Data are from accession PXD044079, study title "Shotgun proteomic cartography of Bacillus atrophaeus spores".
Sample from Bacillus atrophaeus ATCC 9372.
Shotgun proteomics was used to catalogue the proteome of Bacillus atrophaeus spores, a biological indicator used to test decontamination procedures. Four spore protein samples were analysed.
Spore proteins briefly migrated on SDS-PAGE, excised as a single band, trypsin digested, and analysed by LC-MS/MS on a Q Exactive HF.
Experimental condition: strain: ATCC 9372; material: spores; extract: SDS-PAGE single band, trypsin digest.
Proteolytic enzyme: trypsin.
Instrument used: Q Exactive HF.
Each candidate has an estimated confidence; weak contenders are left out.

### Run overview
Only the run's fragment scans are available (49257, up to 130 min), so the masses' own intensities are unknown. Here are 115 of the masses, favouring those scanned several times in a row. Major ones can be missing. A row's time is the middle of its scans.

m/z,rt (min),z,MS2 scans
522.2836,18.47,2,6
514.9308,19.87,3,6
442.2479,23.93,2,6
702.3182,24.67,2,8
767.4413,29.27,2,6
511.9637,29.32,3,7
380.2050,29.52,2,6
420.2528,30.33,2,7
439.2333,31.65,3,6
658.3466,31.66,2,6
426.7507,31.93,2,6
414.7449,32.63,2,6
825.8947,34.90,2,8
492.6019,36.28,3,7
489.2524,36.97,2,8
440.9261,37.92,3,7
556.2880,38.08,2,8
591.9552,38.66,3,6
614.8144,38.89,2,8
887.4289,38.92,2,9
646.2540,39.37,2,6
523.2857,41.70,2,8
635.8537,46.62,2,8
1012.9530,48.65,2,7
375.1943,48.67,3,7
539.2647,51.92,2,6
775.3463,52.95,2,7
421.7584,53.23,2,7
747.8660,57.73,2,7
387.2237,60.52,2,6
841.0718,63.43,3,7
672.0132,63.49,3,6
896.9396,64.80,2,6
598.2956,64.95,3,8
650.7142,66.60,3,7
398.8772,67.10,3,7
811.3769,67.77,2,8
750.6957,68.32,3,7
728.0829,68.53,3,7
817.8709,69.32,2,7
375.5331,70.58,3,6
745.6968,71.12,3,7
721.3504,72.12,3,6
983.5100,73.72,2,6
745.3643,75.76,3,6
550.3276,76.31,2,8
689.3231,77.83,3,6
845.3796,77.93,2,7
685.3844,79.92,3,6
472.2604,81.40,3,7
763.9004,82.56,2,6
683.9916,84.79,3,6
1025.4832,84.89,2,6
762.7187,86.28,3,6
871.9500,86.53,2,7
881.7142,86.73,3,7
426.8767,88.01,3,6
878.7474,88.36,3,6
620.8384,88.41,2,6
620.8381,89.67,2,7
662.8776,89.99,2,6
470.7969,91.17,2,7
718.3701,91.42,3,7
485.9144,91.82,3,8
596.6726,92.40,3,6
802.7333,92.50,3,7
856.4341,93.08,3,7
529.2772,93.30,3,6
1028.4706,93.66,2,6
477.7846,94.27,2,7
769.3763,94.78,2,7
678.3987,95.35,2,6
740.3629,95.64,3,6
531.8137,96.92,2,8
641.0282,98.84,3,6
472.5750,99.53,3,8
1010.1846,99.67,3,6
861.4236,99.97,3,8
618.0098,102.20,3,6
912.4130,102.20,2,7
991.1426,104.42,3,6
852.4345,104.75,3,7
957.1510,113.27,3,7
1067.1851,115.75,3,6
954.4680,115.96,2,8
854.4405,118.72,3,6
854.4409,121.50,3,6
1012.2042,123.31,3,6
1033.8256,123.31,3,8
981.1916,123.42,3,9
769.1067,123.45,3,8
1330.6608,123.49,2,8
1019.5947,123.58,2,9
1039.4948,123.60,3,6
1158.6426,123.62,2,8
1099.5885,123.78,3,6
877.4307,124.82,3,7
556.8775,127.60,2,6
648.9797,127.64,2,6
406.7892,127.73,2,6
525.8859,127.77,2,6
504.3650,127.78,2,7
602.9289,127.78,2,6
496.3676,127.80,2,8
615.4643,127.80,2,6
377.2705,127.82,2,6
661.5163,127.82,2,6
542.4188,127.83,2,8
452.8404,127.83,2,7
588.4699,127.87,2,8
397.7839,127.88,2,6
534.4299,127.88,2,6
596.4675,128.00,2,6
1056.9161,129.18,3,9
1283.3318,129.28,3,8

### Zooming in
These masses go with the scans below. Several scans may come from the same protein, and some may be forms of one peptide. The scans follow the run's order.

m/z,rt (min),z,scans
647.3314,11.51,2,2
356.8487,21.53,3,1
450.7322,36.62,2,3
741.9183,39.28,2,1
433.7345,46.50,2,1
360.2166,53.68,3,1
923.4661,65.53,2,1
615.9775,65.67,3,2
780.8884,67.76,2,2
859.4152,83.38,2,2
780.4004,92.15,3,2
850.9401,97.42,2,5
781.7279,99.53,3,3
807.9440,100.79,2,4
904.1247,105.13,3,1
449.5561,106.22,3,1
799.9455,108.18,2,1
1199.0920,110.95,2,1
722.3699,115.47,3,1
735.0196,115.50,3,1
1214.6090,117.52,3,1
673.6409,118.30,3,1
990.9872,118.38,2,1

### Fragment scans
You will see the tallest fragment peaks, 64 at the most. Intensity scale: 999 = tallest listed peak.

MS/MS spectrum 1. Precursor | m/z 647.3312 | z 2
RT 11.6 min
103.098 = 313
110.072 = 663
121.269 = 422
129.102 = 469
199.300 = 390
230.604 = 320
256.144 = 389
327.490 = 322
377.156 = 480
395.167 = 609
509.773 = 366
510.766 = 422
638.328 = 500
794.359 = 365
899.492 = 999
Fragment assignments:
m/z 899.492: y8
m/z 395.167: b3
m/z 129.102: y1-H2O
m/z 509.773: y9-H2O(2+)
m/z 377.156: b3-H2O
m/z 638.328: precursor-H2O(2+)
m/z 110.072: imm H
ID: EQHPNADKLNK [60%]
Protein: Phenylalanine--tRNA ligase beta subunit (pheT, A0ABM5LZQ7), if the peptide is right

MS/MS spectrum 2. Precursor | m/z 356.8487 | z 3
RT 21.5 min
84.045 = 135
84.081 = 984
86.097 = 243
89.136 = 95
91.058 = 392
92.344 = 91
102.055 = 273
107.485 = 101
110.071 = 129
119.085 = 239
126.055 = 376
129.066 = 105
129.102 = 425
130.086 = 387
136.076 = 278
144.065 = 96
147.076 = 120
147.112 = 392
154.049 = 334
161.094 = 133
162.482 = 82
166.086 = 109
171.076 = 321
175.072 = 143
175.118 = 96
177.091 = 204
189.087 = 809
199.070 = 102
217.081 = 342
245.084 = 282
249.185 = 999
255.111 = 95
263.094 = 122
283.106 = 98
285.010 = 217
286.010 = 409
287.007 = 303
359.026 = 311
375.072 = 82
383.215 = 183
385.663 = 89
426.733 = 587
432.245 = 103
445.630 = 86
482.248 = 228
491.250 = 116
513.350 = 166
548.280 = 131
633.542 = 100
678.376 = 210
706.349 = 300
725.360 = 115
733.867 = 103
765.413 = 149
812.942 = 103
Fragment assignments:
m/z 147.112: y1
m/z 765.413: y6
m/z 383.215: y6(2+)
m/z 426.733: y7(2+)
m/z 491.250: y8(2+)
m/z 217.081: b2
m/z 129.102: y1-H2O
m/z 130.086: y1-NH3
m/z 482.248: y8-H2O(2+)
m/z 199.070: b2-H2O
m/z 189.087: a2
m/z 84.045: imm E-H2O
m/z 84.081: imm K-NH3
m/z 102.055: imm E
ID: SESSVRFEK [99%]
Protein: Phenylalanine--tRNA ligase beta subunit (pheT, A0ABM5LZQ7)

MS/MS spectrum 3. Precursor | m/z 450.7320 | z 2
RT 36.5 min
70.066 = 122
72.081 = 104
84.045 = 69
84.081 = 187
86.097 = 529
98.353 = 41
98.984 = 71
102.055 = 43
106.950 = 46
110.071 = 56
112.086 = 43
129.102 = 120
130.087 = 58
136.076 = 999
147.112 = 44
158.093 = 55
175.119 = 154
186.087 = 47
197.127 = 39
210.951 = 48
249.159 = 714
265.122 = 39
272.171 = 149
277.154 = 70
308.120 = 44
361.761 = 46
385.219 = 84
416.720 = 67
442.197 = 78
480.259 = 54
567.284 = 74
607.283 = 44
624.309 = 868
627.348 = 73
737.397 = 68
Fragment assignments:
m/z 175.119: y1
m/z 480.259: y4
m/z 567.284: y5
m/z 624.309: y6
m/z 737.397: y7
m/z 277.154: b2
m/z 158.093: y1-NH3
m/z 607.283: y6-NH3
m/z 249.159: a2
m/z 86.097: imm L/I
m/z 112.086: imm R-NH3
m/z 136.076: imm Y
ID: YIGSYAAR [99%]
Protein: Acetate kinase (ackA, A0ABN3ZCA5)

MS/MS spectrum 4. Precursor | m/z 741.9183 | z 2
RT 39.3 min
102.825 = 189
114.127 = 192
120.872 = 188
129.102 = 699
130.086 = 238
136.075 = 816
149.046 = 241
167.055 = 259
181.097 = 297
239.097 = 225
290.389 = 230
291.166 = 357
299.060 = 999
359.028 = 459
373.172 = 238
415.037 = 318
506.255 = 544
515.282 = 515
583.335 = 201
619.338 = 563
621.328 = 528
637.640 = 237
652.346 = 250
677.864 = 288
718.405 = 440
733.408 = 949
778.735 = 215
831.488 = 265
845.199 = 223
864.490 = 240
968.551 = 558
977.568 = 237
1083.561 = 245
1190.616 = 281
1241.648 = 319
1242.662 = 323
Fragment assignments:
m/z 291.166: y3
m/z 506.255: y5
m/z 619.338: y6
m/z 718.405: y7
m/z 831.488: y8
m/z 968.551: y9
m/z 1083.561: y10
m/z 1241.648: y12
m/z 621.328: y12(2+)
m/z 677.864: y13(2+)
m/z 515.282: b5
m/z 652.346: b6
m/z 864.490: b8
m/z 977.568: b9
m/z 129.102: y1-H2O
m/z 130.086: y1-NH3
m/z 733.408: precursor-NH3(2+)
ID: KLSADHLVITNGSK [99%]
Protein: Phenylalanine--tRNA ligase beta subunit (pheT, A0ABM5LZQ7)

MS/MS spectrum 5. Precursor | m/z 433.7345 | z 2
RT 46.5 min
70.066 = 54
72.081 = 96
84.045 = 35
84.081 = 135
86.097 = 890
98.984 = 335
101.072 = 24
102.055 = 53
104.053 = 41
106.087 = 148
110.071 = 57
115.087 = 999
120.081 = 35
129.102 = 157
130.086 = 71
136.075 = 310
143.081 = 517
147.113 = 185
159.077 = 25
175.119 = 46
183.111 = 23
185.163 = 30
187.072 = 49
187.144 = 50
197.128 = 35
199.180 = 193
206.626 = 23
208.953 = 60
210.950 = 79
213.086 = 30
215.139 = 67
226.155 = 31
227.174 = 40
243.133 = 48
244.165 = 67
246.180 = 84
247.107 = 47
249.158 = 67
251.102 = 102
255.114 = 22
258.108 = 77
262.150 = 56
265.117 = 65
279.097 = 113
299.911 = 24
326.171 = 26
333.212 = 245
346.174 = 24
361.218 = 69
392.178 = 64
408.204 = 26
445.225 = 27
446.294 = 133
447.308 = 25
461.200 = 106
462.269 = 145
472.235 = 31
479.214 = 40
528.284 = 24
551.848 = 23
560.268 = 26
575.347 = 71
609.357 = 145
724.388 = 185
Fragment assignments:
m/z 147.113: y1
m/z 246.180: y2
m/z 333.212: y3
m/z 446.294: y4
m/z 609.357: y5
m/z 724.388: y6
m/z 143.081: b2
m/z 258.108: b3
m/z 129.102: y1-H2O
m/z 130.086: y1-NH3
m/z 215.139: y4-NH3(2+)
m/z 115.087: a2
m/z 159.077: internal-AD-CO
m/z 187.072: internal-AD
m/z 251.102: internal-DY-CO
m/z 279.097: internal-DY
m/z 392.178: internal-DYI
m/z 479.214: internal-DYIS
m/z 72.081: imm V
m/z 84.081: imm K-NH3
m/z 86.097: imm L/I
m/z 136.075: imm Y
ID: AADYISVK [99%]
Protein: Phenylalanine--tRNA ligase beta subunit (pheT, A0ABM5LZQ7)

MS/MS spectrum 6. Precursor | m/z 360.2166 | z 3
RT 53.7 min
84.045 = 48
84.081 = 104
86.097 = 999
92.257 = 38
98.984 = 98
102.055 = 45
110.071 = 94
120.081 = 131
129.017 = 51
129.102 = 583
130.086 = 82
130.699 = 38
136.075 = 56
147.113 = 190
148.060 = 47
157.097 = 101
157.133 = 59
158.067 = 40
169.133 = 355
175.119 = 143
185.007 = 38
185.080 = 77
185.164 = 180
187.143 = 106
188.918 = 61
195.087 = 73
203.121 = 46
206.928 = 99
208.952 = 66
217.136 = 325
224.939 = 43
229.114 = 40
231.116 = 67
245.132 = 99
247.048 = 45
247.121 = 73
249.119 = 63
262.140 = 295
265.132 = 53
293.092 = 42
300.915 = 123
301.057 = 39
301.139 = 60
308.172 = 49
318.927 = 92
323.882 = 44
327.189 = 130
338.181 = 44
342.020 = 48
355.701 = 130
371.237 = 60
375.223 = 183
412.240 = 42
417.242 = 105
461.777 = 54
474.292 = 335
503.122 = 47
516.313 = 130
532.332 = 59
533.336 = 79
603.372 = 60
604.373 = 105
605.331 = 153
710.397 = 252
Fragment assignments:
m/z 175.119: y1
m/z 417.242: y3
m/z 516.313: y4
m/z 327.189: y5(2+)
m/z 710.397: y6
m/z 355.701: y6(2+)
m/z 412.240: y7(2+)
m/z 461.777: y8(2+)
m/z 157.097: b2
m/z 129.102: a2
m/z 308.172: internal-IGH
m/z 84.045: imm E-H2O
m/z 86.097: imm L/I
m/z 102.055: imm E
m/z 110.071: imm H
ID: GVVIGHVLER [99%]
Protein: Phenylalanine--tRNA ligase beta subunit (pheT, A0ABM5LZQ7)

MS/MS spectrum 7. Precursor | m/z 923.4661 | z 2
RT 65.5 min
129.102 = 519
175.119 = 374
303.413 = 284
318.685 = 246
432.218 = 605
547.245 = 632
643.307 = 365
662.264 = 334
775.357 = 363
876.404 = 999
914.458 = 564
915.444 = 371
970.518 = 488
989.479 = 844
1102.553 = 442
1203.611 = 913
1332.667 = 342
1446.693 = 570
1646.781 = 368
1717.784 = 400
Fragment assignments:
m/z 175.119: y1
m/z 432.218: y3
m/z 547.245: y4
m/z 662.264: y5
m/z 775.357: y6
m/z 876.404: y7
m/z 989.479: y8
m/z 1102.553: y9
m/z 1203.611: y10
m/z 1332.667: y11
m/z 1446.693: y12
m/z 1646.781: y14
m/z 643.307: b6
m/z 970.518: b9
m/z 914.458: precursor-H2O(2+)
ID: KAAENETLLTLDDQER [99%]
Protein: Phenylalanine--tRNA ligase beta subunit (pheT, A0ABM5LZQ7)

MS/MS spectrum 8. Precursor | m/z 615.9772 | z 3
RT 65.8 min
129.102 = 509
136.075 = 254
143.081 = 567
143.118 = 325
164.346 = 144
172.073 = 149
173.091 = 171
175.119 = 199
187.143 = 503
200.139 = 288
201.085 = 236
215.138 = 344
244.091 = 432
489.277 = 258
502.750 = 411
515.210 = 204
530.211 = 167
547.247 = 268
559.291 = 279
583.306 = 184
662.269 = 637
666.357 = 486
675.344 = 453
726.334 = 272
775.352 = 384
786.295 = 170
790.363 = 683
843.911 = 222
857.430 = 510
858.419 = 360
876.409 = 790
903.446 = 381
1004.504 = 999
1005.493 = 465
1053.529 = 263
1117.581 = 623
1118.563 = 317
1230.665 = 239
Fragment assignments:
m/z 675.344: y5
m/z 790.363: y6
m/z 903.446: y7
m/z 1004.504: y8
m/z 502.750: y8(2+)
m/z 1117.581: y9
m/z 559.291: y9(2+)
m/z 1230.665: y10
m/z 666.357: y11(2+)
m/z 143.081: b2
m/z 515.210: b5
m/z 129.102: y1-H2O
m/z 843.911: y14-NH3(2+)
ID: AAENETLLTLDDQERK [99%]
Protein: Phenylalanine--tRNA ligase beta subunit (pheT, A0ABM5LZQ7)

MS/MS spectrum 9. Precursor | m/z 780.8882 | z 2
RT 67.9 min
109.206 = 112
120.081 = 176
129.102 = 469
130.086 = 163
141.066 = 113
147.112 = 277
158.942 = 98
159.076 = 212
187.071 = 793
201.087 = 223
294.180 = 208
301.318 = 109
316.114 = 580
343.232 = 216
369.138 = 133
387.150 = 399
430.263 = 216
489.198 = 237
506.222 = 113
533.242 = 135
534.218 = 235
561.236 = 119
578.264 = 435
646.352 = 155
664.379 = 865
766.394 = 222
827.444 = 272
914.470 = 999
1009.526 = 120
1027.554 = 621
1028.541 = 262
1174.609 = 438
Fragment assignments:
m/z 147.112: y1
m/z 343.232: y3
m/z 430.263: y4
m/z 664.379: y6
m/z 827.444: y7
m/z 914.470: y8
m/z 1027.554: y9
m/z 1174.609: y10
m/z 187.071: b2
m/z 316.114: b3
m/z 387.150: b4
m/z 534.218: b5
m/z 129.102: y1-H2O
m/z 130.086: y1-NH3
m/z 369.138: b4-H2O
m/z 159.076: a2
m/z 506.222: a5
m/z 201.087: internal-EA
m/z 120.081: imm F
ID: GEEAFISYPHSPVK [99%]
Protein: Acetate kinase (ackA, A0ABN3ZCA5)

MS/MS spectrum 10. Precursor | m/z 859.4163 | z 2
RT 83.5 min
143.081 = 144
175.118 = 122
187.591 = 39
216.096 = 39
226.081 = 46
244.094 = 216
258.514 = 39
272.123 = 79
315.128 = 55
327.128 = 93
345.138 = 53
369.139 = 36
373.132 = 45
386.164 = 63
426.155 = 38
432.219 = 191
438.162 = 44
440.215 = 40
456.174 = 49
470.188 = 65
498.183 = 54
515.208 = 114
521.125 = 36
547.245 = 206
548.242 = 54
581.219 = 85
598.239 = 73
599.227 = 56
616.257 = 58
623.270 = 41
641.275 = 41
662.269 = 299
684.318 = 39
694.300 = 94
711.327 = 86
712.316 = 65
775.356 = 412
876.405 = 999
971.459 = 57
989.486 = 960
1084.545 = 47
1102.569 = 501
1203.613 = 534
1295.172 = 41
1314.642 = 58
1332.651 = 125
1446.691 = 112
Compared with scan 8, this peptide measures about 128.09 Da lighter. The peaks in common include that scan's b2 and b5. Shifted by that mass: that scan's y5 to 547.245 (y4 here), y6 to 662.269 (y5 here), y7 to 775.356 (y6 here), y8 to 876.405 (y7 here), y9 to 989.486 (y8 here).
Fragment assignments:
m/z 175.118: y1
m/z 432.219: y3
m/z 547.245: y4
m/z 662.269: y5
m/z 775.356: y6
m/z 876.405: y7
m/z 989.486: y8
m/z 1102.569: y9
m/z 1203.613: y10
m/z 1332.651: y11
m/z 1446.691: y12
m/z 143.081: b2
m/z 272.123: b3
m/z 386.164: b4
m/z 515.208: b5
m/z 616.257: b6
m/z 1314.642: y11-H2O
m/z 369.139: b4-NH3
m/z 498.183: b5-NH3
m/z 598.239: b6-H2O
m/z 599.227: b6-NH3
m/z 711.327: b7-H2O
m/z 712.316: b7-NH3
m/z 216.096: internal-EN-CO
m/z 226.081: internal-EN-H2O
m/z 244.094: internal-EN
m/z 315.128: internal-AEN
m/z 327.128: internal-NET-H2O
m/z 345.138: internal-NET
m/z 373.132: internal-ENE
ID: AAENETLLTLDDQER [99%]
Protein: Phenylalanine--tRNA ligase beta subunit (pheT, A0ABM5LZQ7)

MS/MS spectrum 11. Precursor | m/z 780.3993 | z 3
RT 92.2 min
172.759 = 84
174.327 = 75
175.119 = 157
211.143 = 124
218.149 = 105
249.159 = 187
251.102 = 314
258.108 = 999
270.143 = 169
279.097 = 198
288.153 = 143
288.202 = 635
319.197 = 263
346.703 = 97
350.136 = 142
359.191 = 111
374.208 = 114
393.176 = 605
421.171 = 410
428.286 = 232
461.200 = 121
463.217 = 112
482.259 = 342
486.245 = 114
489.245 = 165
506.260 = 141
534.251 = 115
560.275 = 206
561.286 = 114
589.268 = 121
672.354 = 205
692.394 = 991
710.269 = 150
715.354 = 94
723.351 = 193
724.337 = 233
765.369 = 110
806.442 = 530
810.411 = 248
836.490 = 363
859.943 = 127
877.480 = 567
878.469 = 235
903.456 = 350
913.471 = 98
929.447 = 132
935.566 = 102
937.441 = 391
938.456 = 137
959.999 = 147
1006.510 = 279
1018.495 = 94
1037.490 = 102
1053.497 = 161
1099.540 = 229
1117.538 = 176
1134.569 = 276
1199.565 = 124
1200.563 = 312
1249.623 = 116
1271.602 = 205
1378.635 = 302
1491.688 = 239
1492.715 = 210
Fragment assignments:
m/z 218.149: y2
m/z 319.197: y3
m/z 482.259: y4
m/z 692.394: y6
m/z 346.703: y6(2+)
m/z 806.442: y7
m/z 877.480: y8
m/z 1006.510: y9
m/z 1134.569: y10
m/z 1249.623: y11
m/z 1378.635: y12
m/z 810.411: y14(2+)
m/z 859.943: y15(2+)
m/z 903.456: y16(2+)
m/z 959.999: y17(2+)
m/z 258.108: b3
m/z 421.171: b4
m/z 534.251: b5
m/z 929.447: b17(2+)
m/z 1117.538: y10-NH3
m/z 723.351: b13-NH3(2+)
m/z 393.176: a4
m/z 211.143: internal-PL
m/z 251.102: internal-DY-CO
m/z 279.097: internal-DY
m/z 350.136: internal-ADY
m/z 374.208: internal-PLY
m/z 428.286: internal-ISVK
m/z 463.217: internal-ADYI
ID: AADYISVKIEDQEANPLYTAK [99%]
Protein: Phenylalanine--tRNA ligase beta subunit (pheT, A0ABM5LZQ7)
Likely also present: SSLAFDTIYAEGQR, 2+, precursor 779.38. Ions: y1 175.119, b3 288.153, b4 359.191, b5 506.260, y5 560.275, y10 1199.565

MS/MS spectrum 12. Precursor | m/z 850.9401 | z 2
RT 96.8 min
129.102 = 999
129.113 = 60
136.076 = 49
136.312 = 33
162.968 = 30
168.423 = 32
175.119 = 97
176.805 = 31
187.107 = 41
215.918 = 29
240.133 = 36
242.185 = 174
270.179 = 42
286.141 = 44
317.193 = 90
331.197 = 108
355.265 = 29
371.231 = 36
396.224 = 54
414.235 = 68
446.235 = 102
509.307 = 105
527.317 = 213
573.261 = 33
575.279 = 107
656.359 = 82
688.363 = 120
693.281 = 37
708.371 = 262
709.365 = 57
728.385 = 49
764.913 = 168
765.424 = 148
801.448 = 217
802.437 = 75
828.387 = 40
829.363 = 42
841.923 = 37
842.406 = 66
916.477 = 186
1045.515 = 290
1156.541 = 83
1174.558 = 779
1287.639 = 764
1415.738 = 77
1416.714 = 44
Fragment assignments:
m/z 175.119: y1
m/z 317.193: y3
m/z 446.235: y4
m/z 575.279: y5
m/z 688.363: y6
m/z 801.448: y7
m/z 916.477: y8
m/z 1045.515: y9
m/z 1174.558: y10
m/z 1287.639: y11
m/z 1415.738: y12
m/z 708.371: y12(2+)
m/z 764.913: y13(2+)
m/z 286.141: b3
m/z 414.235: b4
m/z 527.317: b5
m/z 656.359: b6
m/z 1156.541: y10-H2O
m/z 396.224: b4-H2O
m/z 509.307: b5-H2O
m/z 841.923: precursor-H2O(2+)
m/z 242.185: internal-IK
m/z 371.231: internal-KIE
m/z 129.113: imm R
ID: GDIKIEEDLIEEAAR [99%]
Protein: Phenylalanine--tRNA ligase beta subunit (pheT, A0ABM5LZQ7)

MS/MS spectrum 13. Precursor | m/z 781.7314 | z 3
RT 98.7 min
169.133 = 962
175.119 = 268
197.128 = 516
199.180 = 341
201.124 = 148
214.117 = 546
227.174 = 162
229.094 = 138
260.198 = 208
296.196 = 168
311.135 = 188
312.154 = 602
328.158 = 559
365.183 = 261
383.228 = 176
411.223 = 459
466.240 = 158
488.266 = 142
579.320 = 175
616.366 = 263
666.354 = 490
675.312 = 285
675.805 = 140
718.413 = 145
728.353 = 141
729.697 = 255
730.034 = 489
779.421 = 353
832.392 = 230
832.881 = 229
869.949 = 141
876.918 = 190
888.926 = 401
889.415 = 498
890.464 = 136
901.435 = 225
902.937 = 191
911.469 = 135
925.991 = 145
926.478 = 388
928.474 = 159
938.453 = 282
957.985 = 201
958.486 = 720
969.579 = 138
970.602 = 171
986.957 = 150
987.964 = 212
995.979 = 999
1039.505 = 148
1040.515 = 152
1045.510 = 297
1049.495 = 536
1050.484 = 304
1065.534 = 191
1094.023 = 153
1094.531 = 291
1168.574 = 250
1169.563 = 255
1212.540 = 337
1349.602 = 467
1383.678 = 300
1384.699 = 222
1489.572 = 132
Fragment assignments:
m/z 175.119: y1
m/z 466.240: y3
m/z 579.320: y4
m/z 666.354: y5
m/z 779.421: y6
m/z 1039.505: y8
m/z 1168.574: y9
m/z 1383.678: y11
m/z 901.435: y15(2+)
m/z 957.985: y16(2+)
m/z 214.117: b2
m/z 328.158: b3
m/z 958.486: b9
m/z 1045.510: b10
m/z 311.135: b3-NH3
m/z 1040.515: y8 isotope
ID: VNNVLGM[+15.9949]TISKEEMISIYQR with an M+2 precursor [80%]; alternatively VNN[+0.9840]VLGM[+15.9949]TISKEEMISIYQR with an M+1 precursor [10%]
Protein: Phenylalanine--tRNA ligase beta subunit (pheT, A0ABM5LZQ7)

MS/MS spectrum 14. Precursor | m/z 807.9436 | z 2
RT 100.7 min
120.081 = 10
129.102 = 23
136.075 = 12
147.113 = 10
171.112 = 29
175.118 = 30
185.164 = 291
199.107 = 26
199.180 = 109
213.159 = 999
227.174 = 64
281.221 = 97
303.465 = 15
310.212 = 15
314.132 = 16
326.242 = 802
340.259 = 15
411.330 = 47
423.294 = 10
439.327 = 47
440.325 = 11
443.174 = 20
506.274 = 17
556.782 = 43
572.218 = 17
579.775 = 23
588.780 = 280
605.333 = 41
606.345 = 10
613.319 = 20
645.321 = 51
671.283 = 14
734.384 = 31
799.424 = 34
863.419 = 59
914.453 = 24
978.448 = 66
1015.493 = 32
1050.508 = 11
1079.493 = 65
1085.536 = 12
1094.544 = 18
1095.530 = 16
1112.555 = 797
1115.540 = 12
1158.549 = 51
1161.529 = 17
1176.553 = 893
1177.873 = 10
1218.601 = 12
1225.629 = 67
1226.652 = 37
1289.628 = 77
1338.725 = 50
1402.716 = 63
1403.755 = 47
Fragment assignments:
m/z 175.118: y1
m/z 506.274: y4
m/z 605.333: y5
m/z 734.384: y6
m/z 863.419: y7
m/z 978.448: y8
m/z 1079.493: y9
m/z 1176.553: y10
m/z 588.780: y10(2+)
m/z 1289.628: y11
m/z 645.321: y11(2+)
m/z 1402.716: y12
m/z 213.159: b2
m/z 326.242: b3
m/z 439.327: b4
m/z 914.453: y8-CH4SO
m/z 1112.555: y10-CH4SO
m/z 1158.549: y10-H2O
m/z 556.782: y10-CH4SO(2+)
m/z 579.775: y10-H2O(2+)
m/z 1225.629: y11-CH4SO
m/z 613.319: y11-CH4SO(2+)
m/z 1338.725: y12-CH4SO
m/z 185.164: a2
m/z 411.330: a4
m/z 799.424: precursor-NH3(2+)
m/z 171.112: internal-PT-CO
m/z 199.107: internal-PT
m/z 199.180: internal-II-CO
m/z 227.174: internal-II
m/z 314.132: internal-PTD
m/z 340.259: internal-III
m/z 443.174: internal-PTDE
m/z 572.218: internal-PTDEE
m/z 671.283: internal-PTDEEV
ID: VIIIPTDEEVM[+15.9949]IAR [99%]
Protein: Acetate kinase (ackA, A0ABN3ZCA5)

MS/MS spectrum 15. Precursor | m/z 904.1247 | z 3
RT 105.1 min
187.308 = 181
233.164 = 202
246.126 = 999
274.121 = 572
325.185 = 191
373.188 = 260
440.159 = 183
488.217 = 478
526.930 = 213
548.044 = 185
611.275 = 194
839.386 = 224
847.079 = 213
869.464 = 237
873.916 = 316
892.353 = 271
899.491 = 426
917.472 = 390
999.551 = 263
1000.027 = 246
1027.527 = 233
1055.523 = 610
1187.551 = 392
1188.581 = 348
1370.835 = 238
Fragment assignments:
m/z 899.491: y8
m/z 869.464: y16(2+)
m/z 1055.523: y20(2+)
m/z 274.121: b2
m/z 373.188: b3
m/z 488.217: b4
m/z 246.126: a2
m/z 325.185: internal-PVQ
ID: C[+57.0215]LVDIGADEPVQIIC[+57.0215]GAPNVEKGQK [90%]
Protein: Phenylalanine--tRNA ligase beta subunit (pheT, A0ABM5LZQ7)

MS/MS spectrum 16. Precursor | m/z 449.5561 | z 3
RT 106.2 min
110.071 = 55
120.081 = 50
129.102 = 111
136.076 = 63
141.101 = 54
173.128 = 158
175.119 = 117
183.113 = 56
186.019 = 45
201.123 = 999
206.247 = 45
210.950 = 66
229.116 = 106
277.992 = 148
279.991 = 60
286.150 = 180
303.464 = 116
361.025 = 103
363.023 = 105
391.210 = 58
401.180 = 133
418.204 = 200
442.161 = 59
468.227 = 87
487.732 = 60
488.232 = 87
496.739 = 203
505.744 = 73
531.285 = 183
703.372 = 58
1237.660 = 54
Fragment assignments:
m/z 175.119: y1
m/z 418.204: y3
m/z 229.116: b2
m/z 286.150: y2-H2O
m/z 401.180: y3-NH3
m/z 201.123: a2
ID: DIVEASKEGNER [90%]
Protein: Acetate kinase (ackA, A0ABN3ZCA5)

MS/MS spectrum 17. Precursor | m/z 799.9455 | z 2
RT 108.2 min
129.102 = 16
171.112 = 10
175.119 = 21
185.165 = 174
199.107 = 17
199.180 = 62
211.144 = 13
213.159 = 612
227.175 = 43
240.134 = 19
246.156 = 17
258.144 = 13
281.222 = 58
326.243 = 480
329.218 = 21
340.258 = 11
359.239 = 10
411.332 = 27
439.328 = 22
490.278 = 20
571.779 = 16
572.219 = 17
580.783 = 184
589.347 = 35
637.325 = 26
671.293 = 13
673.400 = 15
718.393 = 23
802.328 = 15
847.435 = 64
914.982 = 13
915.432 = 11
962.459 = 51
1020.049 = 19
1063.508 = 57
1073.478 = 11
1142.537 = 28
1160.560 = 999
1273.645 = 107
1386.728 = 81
Compared with scan 14, this peptide measures about 16.00 Da lighter. The peaks in common include scan 14's b2, b3, b4 and y1. Moved by the same mass: scan 14's y4 to 490.278, y5 to 589.347, y6 to 718.393, y7 to 847.435, y8 to 962.459.
Fragment assignments:
m/z 175.119: y1
m/z 246.156: y2
m/z 359.239: y3
m/z 490.278: y4
m/z 589.347: y5
m/z 718.393: y6
m/z 847.435: y7
m/z 962.459: y8
m/z 1063.508: y9
m/z 1160.560: y10
m/z 580.783: y10(2+)
m/z 1273.645: y11
m/z 637.325: y11(2+)
m/z 1386.728: y12
m/z 213.159: b2
m/z 326.243: b3
m/z 439.328: b4
m/z 571.779: y10-H2O(2+)
m/z 185.165: a2
m/z 411.332: a4
m/z 171.112: internal-PT-CO
m/z 199.107: internal-PT
m/z 199.180: internal-II-CO
m/z 211.144: internal-IP
m/z 227.175: internal-II
m/z 340.258: internal-III
m/z 572.219: internal-PTDEE
ID: VIIIPTDEEVMIAR [99%]
Protein: Acetate kinase (ackA, A0ABN3ZCA5)

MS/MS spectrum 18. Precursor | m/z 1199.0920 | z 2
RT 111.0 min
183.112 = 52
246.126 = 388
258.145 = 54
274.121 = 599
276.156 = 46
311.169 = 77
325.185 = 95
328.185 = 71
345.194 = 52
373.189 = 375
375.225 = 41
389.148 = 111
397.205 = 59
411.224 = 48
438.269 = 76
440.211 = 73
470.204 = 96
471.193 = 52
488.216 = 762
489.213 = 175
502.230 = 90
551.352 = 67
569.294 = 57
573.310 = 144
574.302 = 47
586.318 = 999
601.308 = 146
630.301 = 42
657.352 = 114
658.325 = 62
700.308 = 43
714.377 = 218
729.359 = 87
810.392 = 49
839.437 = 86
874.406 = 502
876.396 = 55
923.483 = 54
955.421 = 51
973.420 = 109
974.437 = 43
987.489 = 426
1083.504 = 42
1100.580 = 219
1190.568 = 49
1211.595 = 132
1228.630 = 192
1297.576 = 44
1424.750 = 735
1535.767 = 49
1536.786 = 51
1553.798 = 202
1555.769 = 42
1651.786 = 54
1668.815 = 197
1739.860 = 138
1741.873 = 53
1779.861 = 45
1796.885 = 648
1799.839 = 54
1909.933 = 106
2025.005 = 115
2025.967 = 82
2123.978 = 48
Against scan 15, the neutral mass is about 313.18 Da lighter. Shared peaks include scan 15's b2, b3 and b4. Shifted by that mass: that scan's y8 to 586.318 (y5 here).
Fragment assignments:
m/z 276.156: y2
m/z 375.225: y3
m/z 586.318: y5
m/z 657.352: y6
m/z 714.377: y7
m/z 874.406: y8
m/z 987.489: y9
m/z 1100.580: y10
m/z 1228.630: y11
m/z 1424.750: y13
m/z 1553.798: y14
m/z 1668.815: y15
m/z 1739.860: y16
m/z 1796.885: y17
m/z 2025.005: y19
m/z 274.121: b2
m/z 373.189: b3
m/z 488.216: b4
m/z 601.308: b5
m/z 658.325: b6
m/z 729.359: b7
m/z 973.420: b9
m/z 258.145: y2-H2O
m/z 569.294: y5-NH3
m/z 1211.595: y11-NH3
m/z 1535.767: y14-H2O
m/z 1536.786: y14-NH3
m/z 1651.786: y15-NH3
m/z 1779.861: y17-NH3
m/z 470.204: b4-H2O
m/z 955.421: b9-H2O
m/z 246.126: a2
m/z 345.194: a3
m/z 1190.568: precursor-NH3(2+)
m/z 311.169: internal-PNV
m/z 325.185: internal-PVQ
m/z 328.185: internal-LVD
m/z 438.269: internal-PVQI
m/z 440.211: internal-PNVE
m/z 551.352: internal-PVQII
ID: C[+57.0215]LVDIGADEPVQIIC[+57.0215]GAPNVEK [99%]
Protein: Phenylalanine--tRNA ligase beta subunit (pheT, A0ABM5LZQ7)

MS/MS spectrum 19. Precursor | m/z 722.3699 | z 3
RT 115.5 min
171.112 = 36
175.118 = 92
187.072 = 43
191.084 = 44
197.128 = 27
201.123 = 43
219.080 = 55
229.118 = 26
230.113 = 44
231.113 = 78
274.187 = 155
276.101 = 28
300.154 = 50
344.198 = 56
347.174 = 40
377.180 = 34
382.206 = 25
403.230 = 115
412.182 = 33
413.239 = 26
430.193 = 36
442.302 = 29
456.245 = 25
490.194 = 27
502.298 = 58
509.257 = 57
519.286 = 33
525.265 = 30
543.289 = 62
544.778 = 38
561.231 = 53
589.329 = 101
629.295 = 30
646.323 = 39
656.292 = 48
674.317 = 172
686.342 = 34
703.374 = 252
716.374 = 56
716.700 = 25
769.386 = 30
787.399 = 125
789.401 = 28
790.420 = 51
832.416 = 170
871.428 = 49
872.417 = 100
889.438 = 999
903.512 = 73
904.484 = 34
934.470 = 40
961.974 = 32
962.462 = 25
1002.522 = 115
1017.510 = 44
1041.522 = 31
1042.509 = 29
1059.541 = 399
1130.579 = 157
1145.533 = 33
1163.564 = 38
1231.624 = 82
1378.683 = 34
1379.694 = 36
Fragment assignments:
m/z 175.118: y1
m/z 274.187: y2
m/z 403.230: y3
m/z 502.298: y4
m/z 589.329: y5
m/z 703.374: y6
m/z 832.416: y7
m/z 889.438: y8
m/z 1002.522: y9
m/z 1059.541: y10
m/z 1130.579: y11
m/z 1231.624: y12
m/z 1378.683: y13
m/z 219.080: b2
m/z 276.101: b3
m/z 490.194: b5
m/z 561.231: b6
m/z 674.317: b7
m/z 787.399: b8
m/z 934.470: b9
m/z 1163.564: b12
m/z 686.342: y6-NH3
m/z 871.428: y8-H2O
m/z 872.417: y8-NH3
m/z 1041.522: y10-H2O
m/z 1042.509: y10-NH3
m/z 769.386: b8-H2O
m/z 191.084: a2
m/z 646.323: a7
m/z 716.700: precursor-NH3(3+)
m/z 171.112: internal-GI
m/z 187.072: internal-DA
m/z 201.123: internal-VE-CO
m/z 229.118: internal-VE
m/z 230.113: internal-TAG
m/z 300.154: internal-DAI
m/z 377.180: internal-FTAG
m/z 413.239: internal-DAII
m/z 430.193: internal-ENSV
m/z 1379.694: y13 isotope
ID: MSGVDAIIFTAGIGENSVEVR [99%]
Protein: Acetate kinase (ackA, A0ABN3ZCA5)

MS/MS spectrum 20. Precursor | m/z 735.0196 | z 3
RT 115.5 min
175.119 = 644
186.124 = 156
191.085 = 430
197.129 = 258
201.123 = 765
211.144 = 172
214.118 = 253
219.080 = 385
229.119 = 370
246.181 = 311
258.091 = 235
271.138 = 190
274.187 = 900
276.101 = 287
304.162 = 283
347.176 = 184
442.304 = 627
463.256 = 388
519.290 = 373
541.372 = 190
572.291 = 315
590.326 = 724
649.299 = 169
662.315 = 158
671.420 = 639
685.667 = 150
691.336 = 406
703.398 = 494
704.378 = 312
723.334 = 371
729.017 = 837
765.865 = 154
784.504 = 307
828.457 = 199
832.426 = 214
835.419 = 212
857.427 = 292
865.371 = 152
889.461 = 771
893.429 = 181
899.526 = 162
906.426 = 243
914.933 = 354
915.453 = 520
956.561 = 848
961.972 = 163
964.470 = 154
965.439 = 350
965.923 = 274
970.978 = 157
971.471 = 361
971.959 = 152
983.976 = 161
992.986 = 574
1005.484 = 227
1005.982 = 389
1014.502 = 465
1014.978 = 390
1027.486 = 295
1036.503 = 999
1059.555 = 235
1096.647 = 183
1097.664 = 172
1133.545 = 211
Fragment assignments:
m/z 175.119: y1
m/z 274.187: y2
m/z 832.426: y7
m/z 1059.555: y10
m/z 914.933: y17(2+)
m/z 964.470: y18(2+)
m/z 992.986: y19(2+)
m/z 1036.503: y20(2+)
m/z 691.336: y20(3+)
m/z 219.080: b2
m/z 276.101: b3
m/z 906.426: y17-NH3(2+)
m/z 983.976: y19-H2O(2+)
m/z 1027.486: y20-H2O(2+)
m/z 258.091: b3-H2O
m/z 191.085: a2
m/z 729.017: precursor-H2O(3+)
ID: MSGVDAIIFTAGIGENSVEVR and a potassium ion in place of a proton (+37.956 Da), position not fixed by the fragments [40%]
Protein: Acetate kinase (ackA, A0ABN3ZCA5), if the peptide is right

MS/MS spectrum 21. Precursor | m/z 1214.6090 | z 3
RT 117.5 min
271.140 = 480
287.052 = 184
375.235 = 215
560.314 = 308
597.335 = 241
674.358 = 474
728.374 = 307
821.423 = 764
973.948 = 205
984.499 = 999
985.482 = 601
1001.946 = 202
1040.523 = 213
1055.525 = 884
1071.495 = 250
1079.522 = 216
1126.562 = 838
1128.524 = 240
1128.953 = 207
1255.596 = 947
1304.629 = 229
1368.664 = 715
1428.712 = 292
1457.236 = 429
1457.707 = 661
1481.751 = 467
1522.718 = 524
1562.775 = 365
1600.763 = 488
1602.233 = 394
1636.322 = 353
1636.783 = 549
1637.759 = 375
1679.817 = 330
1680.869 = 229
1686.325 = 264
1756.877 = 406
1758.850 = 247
Fragment assignments:
m/z 375.235: y3
m/z 560.314: y5
m/z 674.358: y6
m/z 821.423: y7
m/z 984.499: y8
m/z 1055.525: y9
m/z 1126.562: y10
m/z 1255.596: y11
m/z 1368.664: y12
m/z 1481.751: y13
m/z 1428.712: y26(2+)
m/z 1457.236: y27(2+)
m/z 1522.718: y28(2+)
m/z 1600.763: y30(2+)
m/z 1636.322: y31(2+)
m/z 271.140: b3
m/z 597.335: b7
m/z 728.374: b8
m/z 1071.495: b22-H2O(2+)
m/z 1128.524: b23-NH3(2+)
ID: AQAVAGVMGGAESEVRDDTTTILLEAAYFNGQTVR with an M+1 precursor [90%]
Protein: Phenylalanine--tRNA ligase beta subunit (pheT, A0ABM5LZQ7)

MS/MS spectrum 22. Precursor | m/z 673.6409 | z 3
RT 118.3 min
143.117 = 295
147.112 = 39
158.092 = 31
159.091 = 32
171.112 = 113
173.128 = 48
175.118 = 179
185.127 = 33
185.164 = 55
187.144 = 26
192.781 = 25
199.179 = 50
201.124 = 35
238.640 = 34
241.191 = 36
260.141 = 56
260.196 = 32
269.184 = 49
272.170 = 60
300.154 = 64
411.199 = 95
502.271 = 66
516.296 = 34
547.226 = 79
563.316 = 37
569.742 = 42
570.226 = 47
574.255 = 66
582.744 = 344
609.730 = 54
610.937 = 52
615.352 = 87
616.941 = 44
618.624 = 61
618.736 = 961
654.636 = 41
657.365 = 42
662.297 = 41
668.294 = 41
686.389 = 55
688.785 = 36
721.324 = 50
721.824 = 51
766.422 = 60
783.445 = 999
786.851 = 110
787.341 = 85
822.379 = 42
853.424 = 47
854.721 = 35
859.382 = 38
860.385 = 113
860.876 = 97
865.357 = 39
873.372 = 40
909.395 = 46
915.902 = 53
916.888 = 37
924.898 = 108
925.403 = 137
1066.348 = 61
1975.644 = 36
Fragment assignments:
m/z 175.118: y1
m/z 502.271: y4
m/z 615.352: y5
m/z 686.389: y6
m/z 783.445: y7
m/z 721.324: y12(2+)
m/z 786.851: y13(2+)
m/z 860.385: y14(2+)
m/z 924.898: y15(2+)
m/z 616.941: y15(3+)
m/z 654.636: y16(3+)
m/z 171.112: b2
m/z 300.154: b3
m/z 158.092: y1-NH3
m/z 766.422: y7-NH3
m/z 915.902: y15-H2O(2+)
m/z 143.117: a2
m/z 185.127: internal-AL
m/z 159.091: imm W
m/z 721.824: y12(2+) isotope
m/z 925.403: y15(2+) isotope
ID: GLEFMGVYWDPALNNVR with a calcium ion in place of two protons (+37.947 Da); the site is not settled [90%]
Protein: Acetate kinase (ackA, A0ABN3ZCA5)

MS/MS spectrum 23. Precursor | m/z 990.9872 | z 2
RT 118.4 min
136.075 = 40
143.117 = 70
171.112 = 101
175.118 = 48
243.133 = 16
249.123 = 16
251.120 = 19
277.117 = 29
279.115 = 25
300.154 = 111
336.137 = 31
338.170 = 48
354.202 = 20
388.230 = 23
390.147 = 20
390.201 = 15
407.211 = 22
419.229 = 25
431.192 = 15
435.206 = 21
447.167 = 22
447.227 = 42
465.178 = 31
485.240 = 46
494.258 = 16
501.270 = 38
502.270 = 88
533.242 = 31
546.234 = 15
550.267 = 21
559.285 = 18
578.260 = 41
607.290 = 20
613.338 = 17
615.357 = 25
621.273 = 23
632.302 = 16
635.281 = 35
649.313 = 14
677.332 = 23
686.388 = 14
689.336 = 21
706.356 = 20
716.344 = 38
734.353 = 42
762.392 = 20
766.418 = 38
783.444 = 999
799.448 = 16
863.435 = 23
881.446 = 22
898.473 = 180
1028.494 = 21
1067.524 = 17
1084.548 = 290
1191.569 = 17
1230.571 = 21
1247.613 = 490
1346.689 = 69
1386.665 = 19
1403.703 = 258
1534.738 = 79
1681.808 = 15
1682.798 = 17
Against scan 22, the neutral mass is about 37.94 Da lighter. Recurring here: that scan's b2, b3, y1, y4, y5, y6 and y7.
Fragment assignments:
m/z 175.118: y1
m/z 388.230: y3
m/z 502.270: y4
m/z 615.357: y5
m/z 686.388: y6
m/z 783.444: y7
m/z 898.473: y8
m/z 1084.548: y9
m/z 1247.613: y10
m/z 1346.689: y11
m/z 1403.703: y12
m/z 1534.738: y13
m/z 1681.808: y14
m/z 171.112: b2
m/z 300.154: b3
m/z 447.227: b4
m/z 578.260: b5
m/z 635.281: b6
m/z 734.353: b7
m/z 485.240: y4-NH3
m/z 766.418: y7-NH3
m/z 881.446: y8-NH3
m/z 1067.524: y9-NH3
m/z 1386.665: y12-NH3
m/z 716.344: b7-H2O
m/z 143.117: a2
m/z 419.229: a4
m/z 550.267: a5
m/z 607.290: a6
m/z 706.356: a7
m/z 243.133: internal-LE
m/z 249.123: internal-EF-CO
m/z 251.120: internal-FM-CO
m/z 277.117: internal-EF
m/z 279.115: internal-FM
m/z 336.137: internal-FMG
m/z 390.201: internal-LEF
m/z 435.206: internal-FMGV
m/z 465.178: internal-YWD
m/z 136.075: imm Y
m/z 1682.798: y14 isotope
ID: GLEFMGVYWDPALNNVR [99%]
Protein: Acetate kinase (ackA, A0ABN3ZCA5)

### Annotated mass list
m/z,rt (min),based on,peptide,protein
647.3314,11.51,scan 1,EQHPNADKLNK (uncertain),"pheT, if the peptide is right"
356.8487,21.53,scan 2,SESSVRFEK,pheT
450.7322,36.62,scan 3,YIGSYAAR,ackA
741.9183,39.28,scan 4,KLSADHLVITNGSK,pheT
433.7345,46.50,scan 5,AADYISVK,pheT
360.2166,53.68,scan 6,GVVIGHVLER,pheT
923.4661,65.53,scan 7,KAAENETLLTLDDQER,pheT
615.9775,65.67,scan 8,AAENETLLTLDDQERK,pheT
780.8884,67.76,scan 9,GEEAFISYPHSPVK,ackA
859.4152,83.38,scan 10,AAENETLLTLDDQER,pheT
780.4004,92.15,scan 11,AADYISVKIEDQEANPLYTAK,pheT
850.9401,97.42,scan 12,GDIKIEEDLIEEAAR,pheT
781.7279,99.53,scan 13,VNNVLGM[+15.9949]TISKEEMISIYQR with an M+2 precursor (uncertain),pheT
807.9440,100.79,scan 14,VIIIPTDEEVM[+15.9949]IAR,ackA
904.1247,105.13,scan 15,C[+57.0215]LVDIGADEPVQIIC[+57.0215]GAPNVEKGQK,pheT
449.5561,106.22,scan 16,DIVEASKEGNER,ackA
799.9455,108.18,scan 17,VIIIPTDEEVMIAR,ackA
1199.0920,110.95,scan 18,C[+57.0215]LVDIGADEPVQIIC[+57.0215]GAPNVEK,pheT
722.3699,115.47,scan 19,MSGVDAIIFTAGIGENSVEVR,ackA
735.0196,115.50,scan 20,"MSGVDAIIFTAGIGENSVEVR plus a potassium ion in place of a proton (+37.956 Da), site not determined (only a guess)","ackA, if the peptide is right"
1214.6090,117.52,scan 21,AQAVAGVMGGAESEVRDDTTTILLEAAYFNGQTVR with an M+1 precursor,pheT
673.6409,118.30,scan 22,"GLEFMGVYWDPALNNVR and a calcium ion in place of two protons (+37.947 Da), position not fixed by the fragments",ackA
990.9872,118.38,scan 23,GLEFMGVYWDPALNNVR,ackA

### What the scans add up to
- Scans 2, 4, 5, 6, 7, 8, 10, 11, 12, 13, 15, 18 and 21: 13 peptides of Phenylalanine--tRNA ligase beta subunit (pheT, A0ABM5LZQ7). These scans cover residues 45-54, 66-90, 208-228, 289-353, 363-371, 421-440 and 461-475 of its 804 residues. Scan 1 may belong here too.
- Scans 3, 9, 14, 16, 17, 19, 22 and 23: 6 peptides of Acetate kinase (ackA, A0ABN3ZCA5). These scans cover residues 284-295, 310-338 and 344-388 of its 395 residues. Scan 20 may belong here too.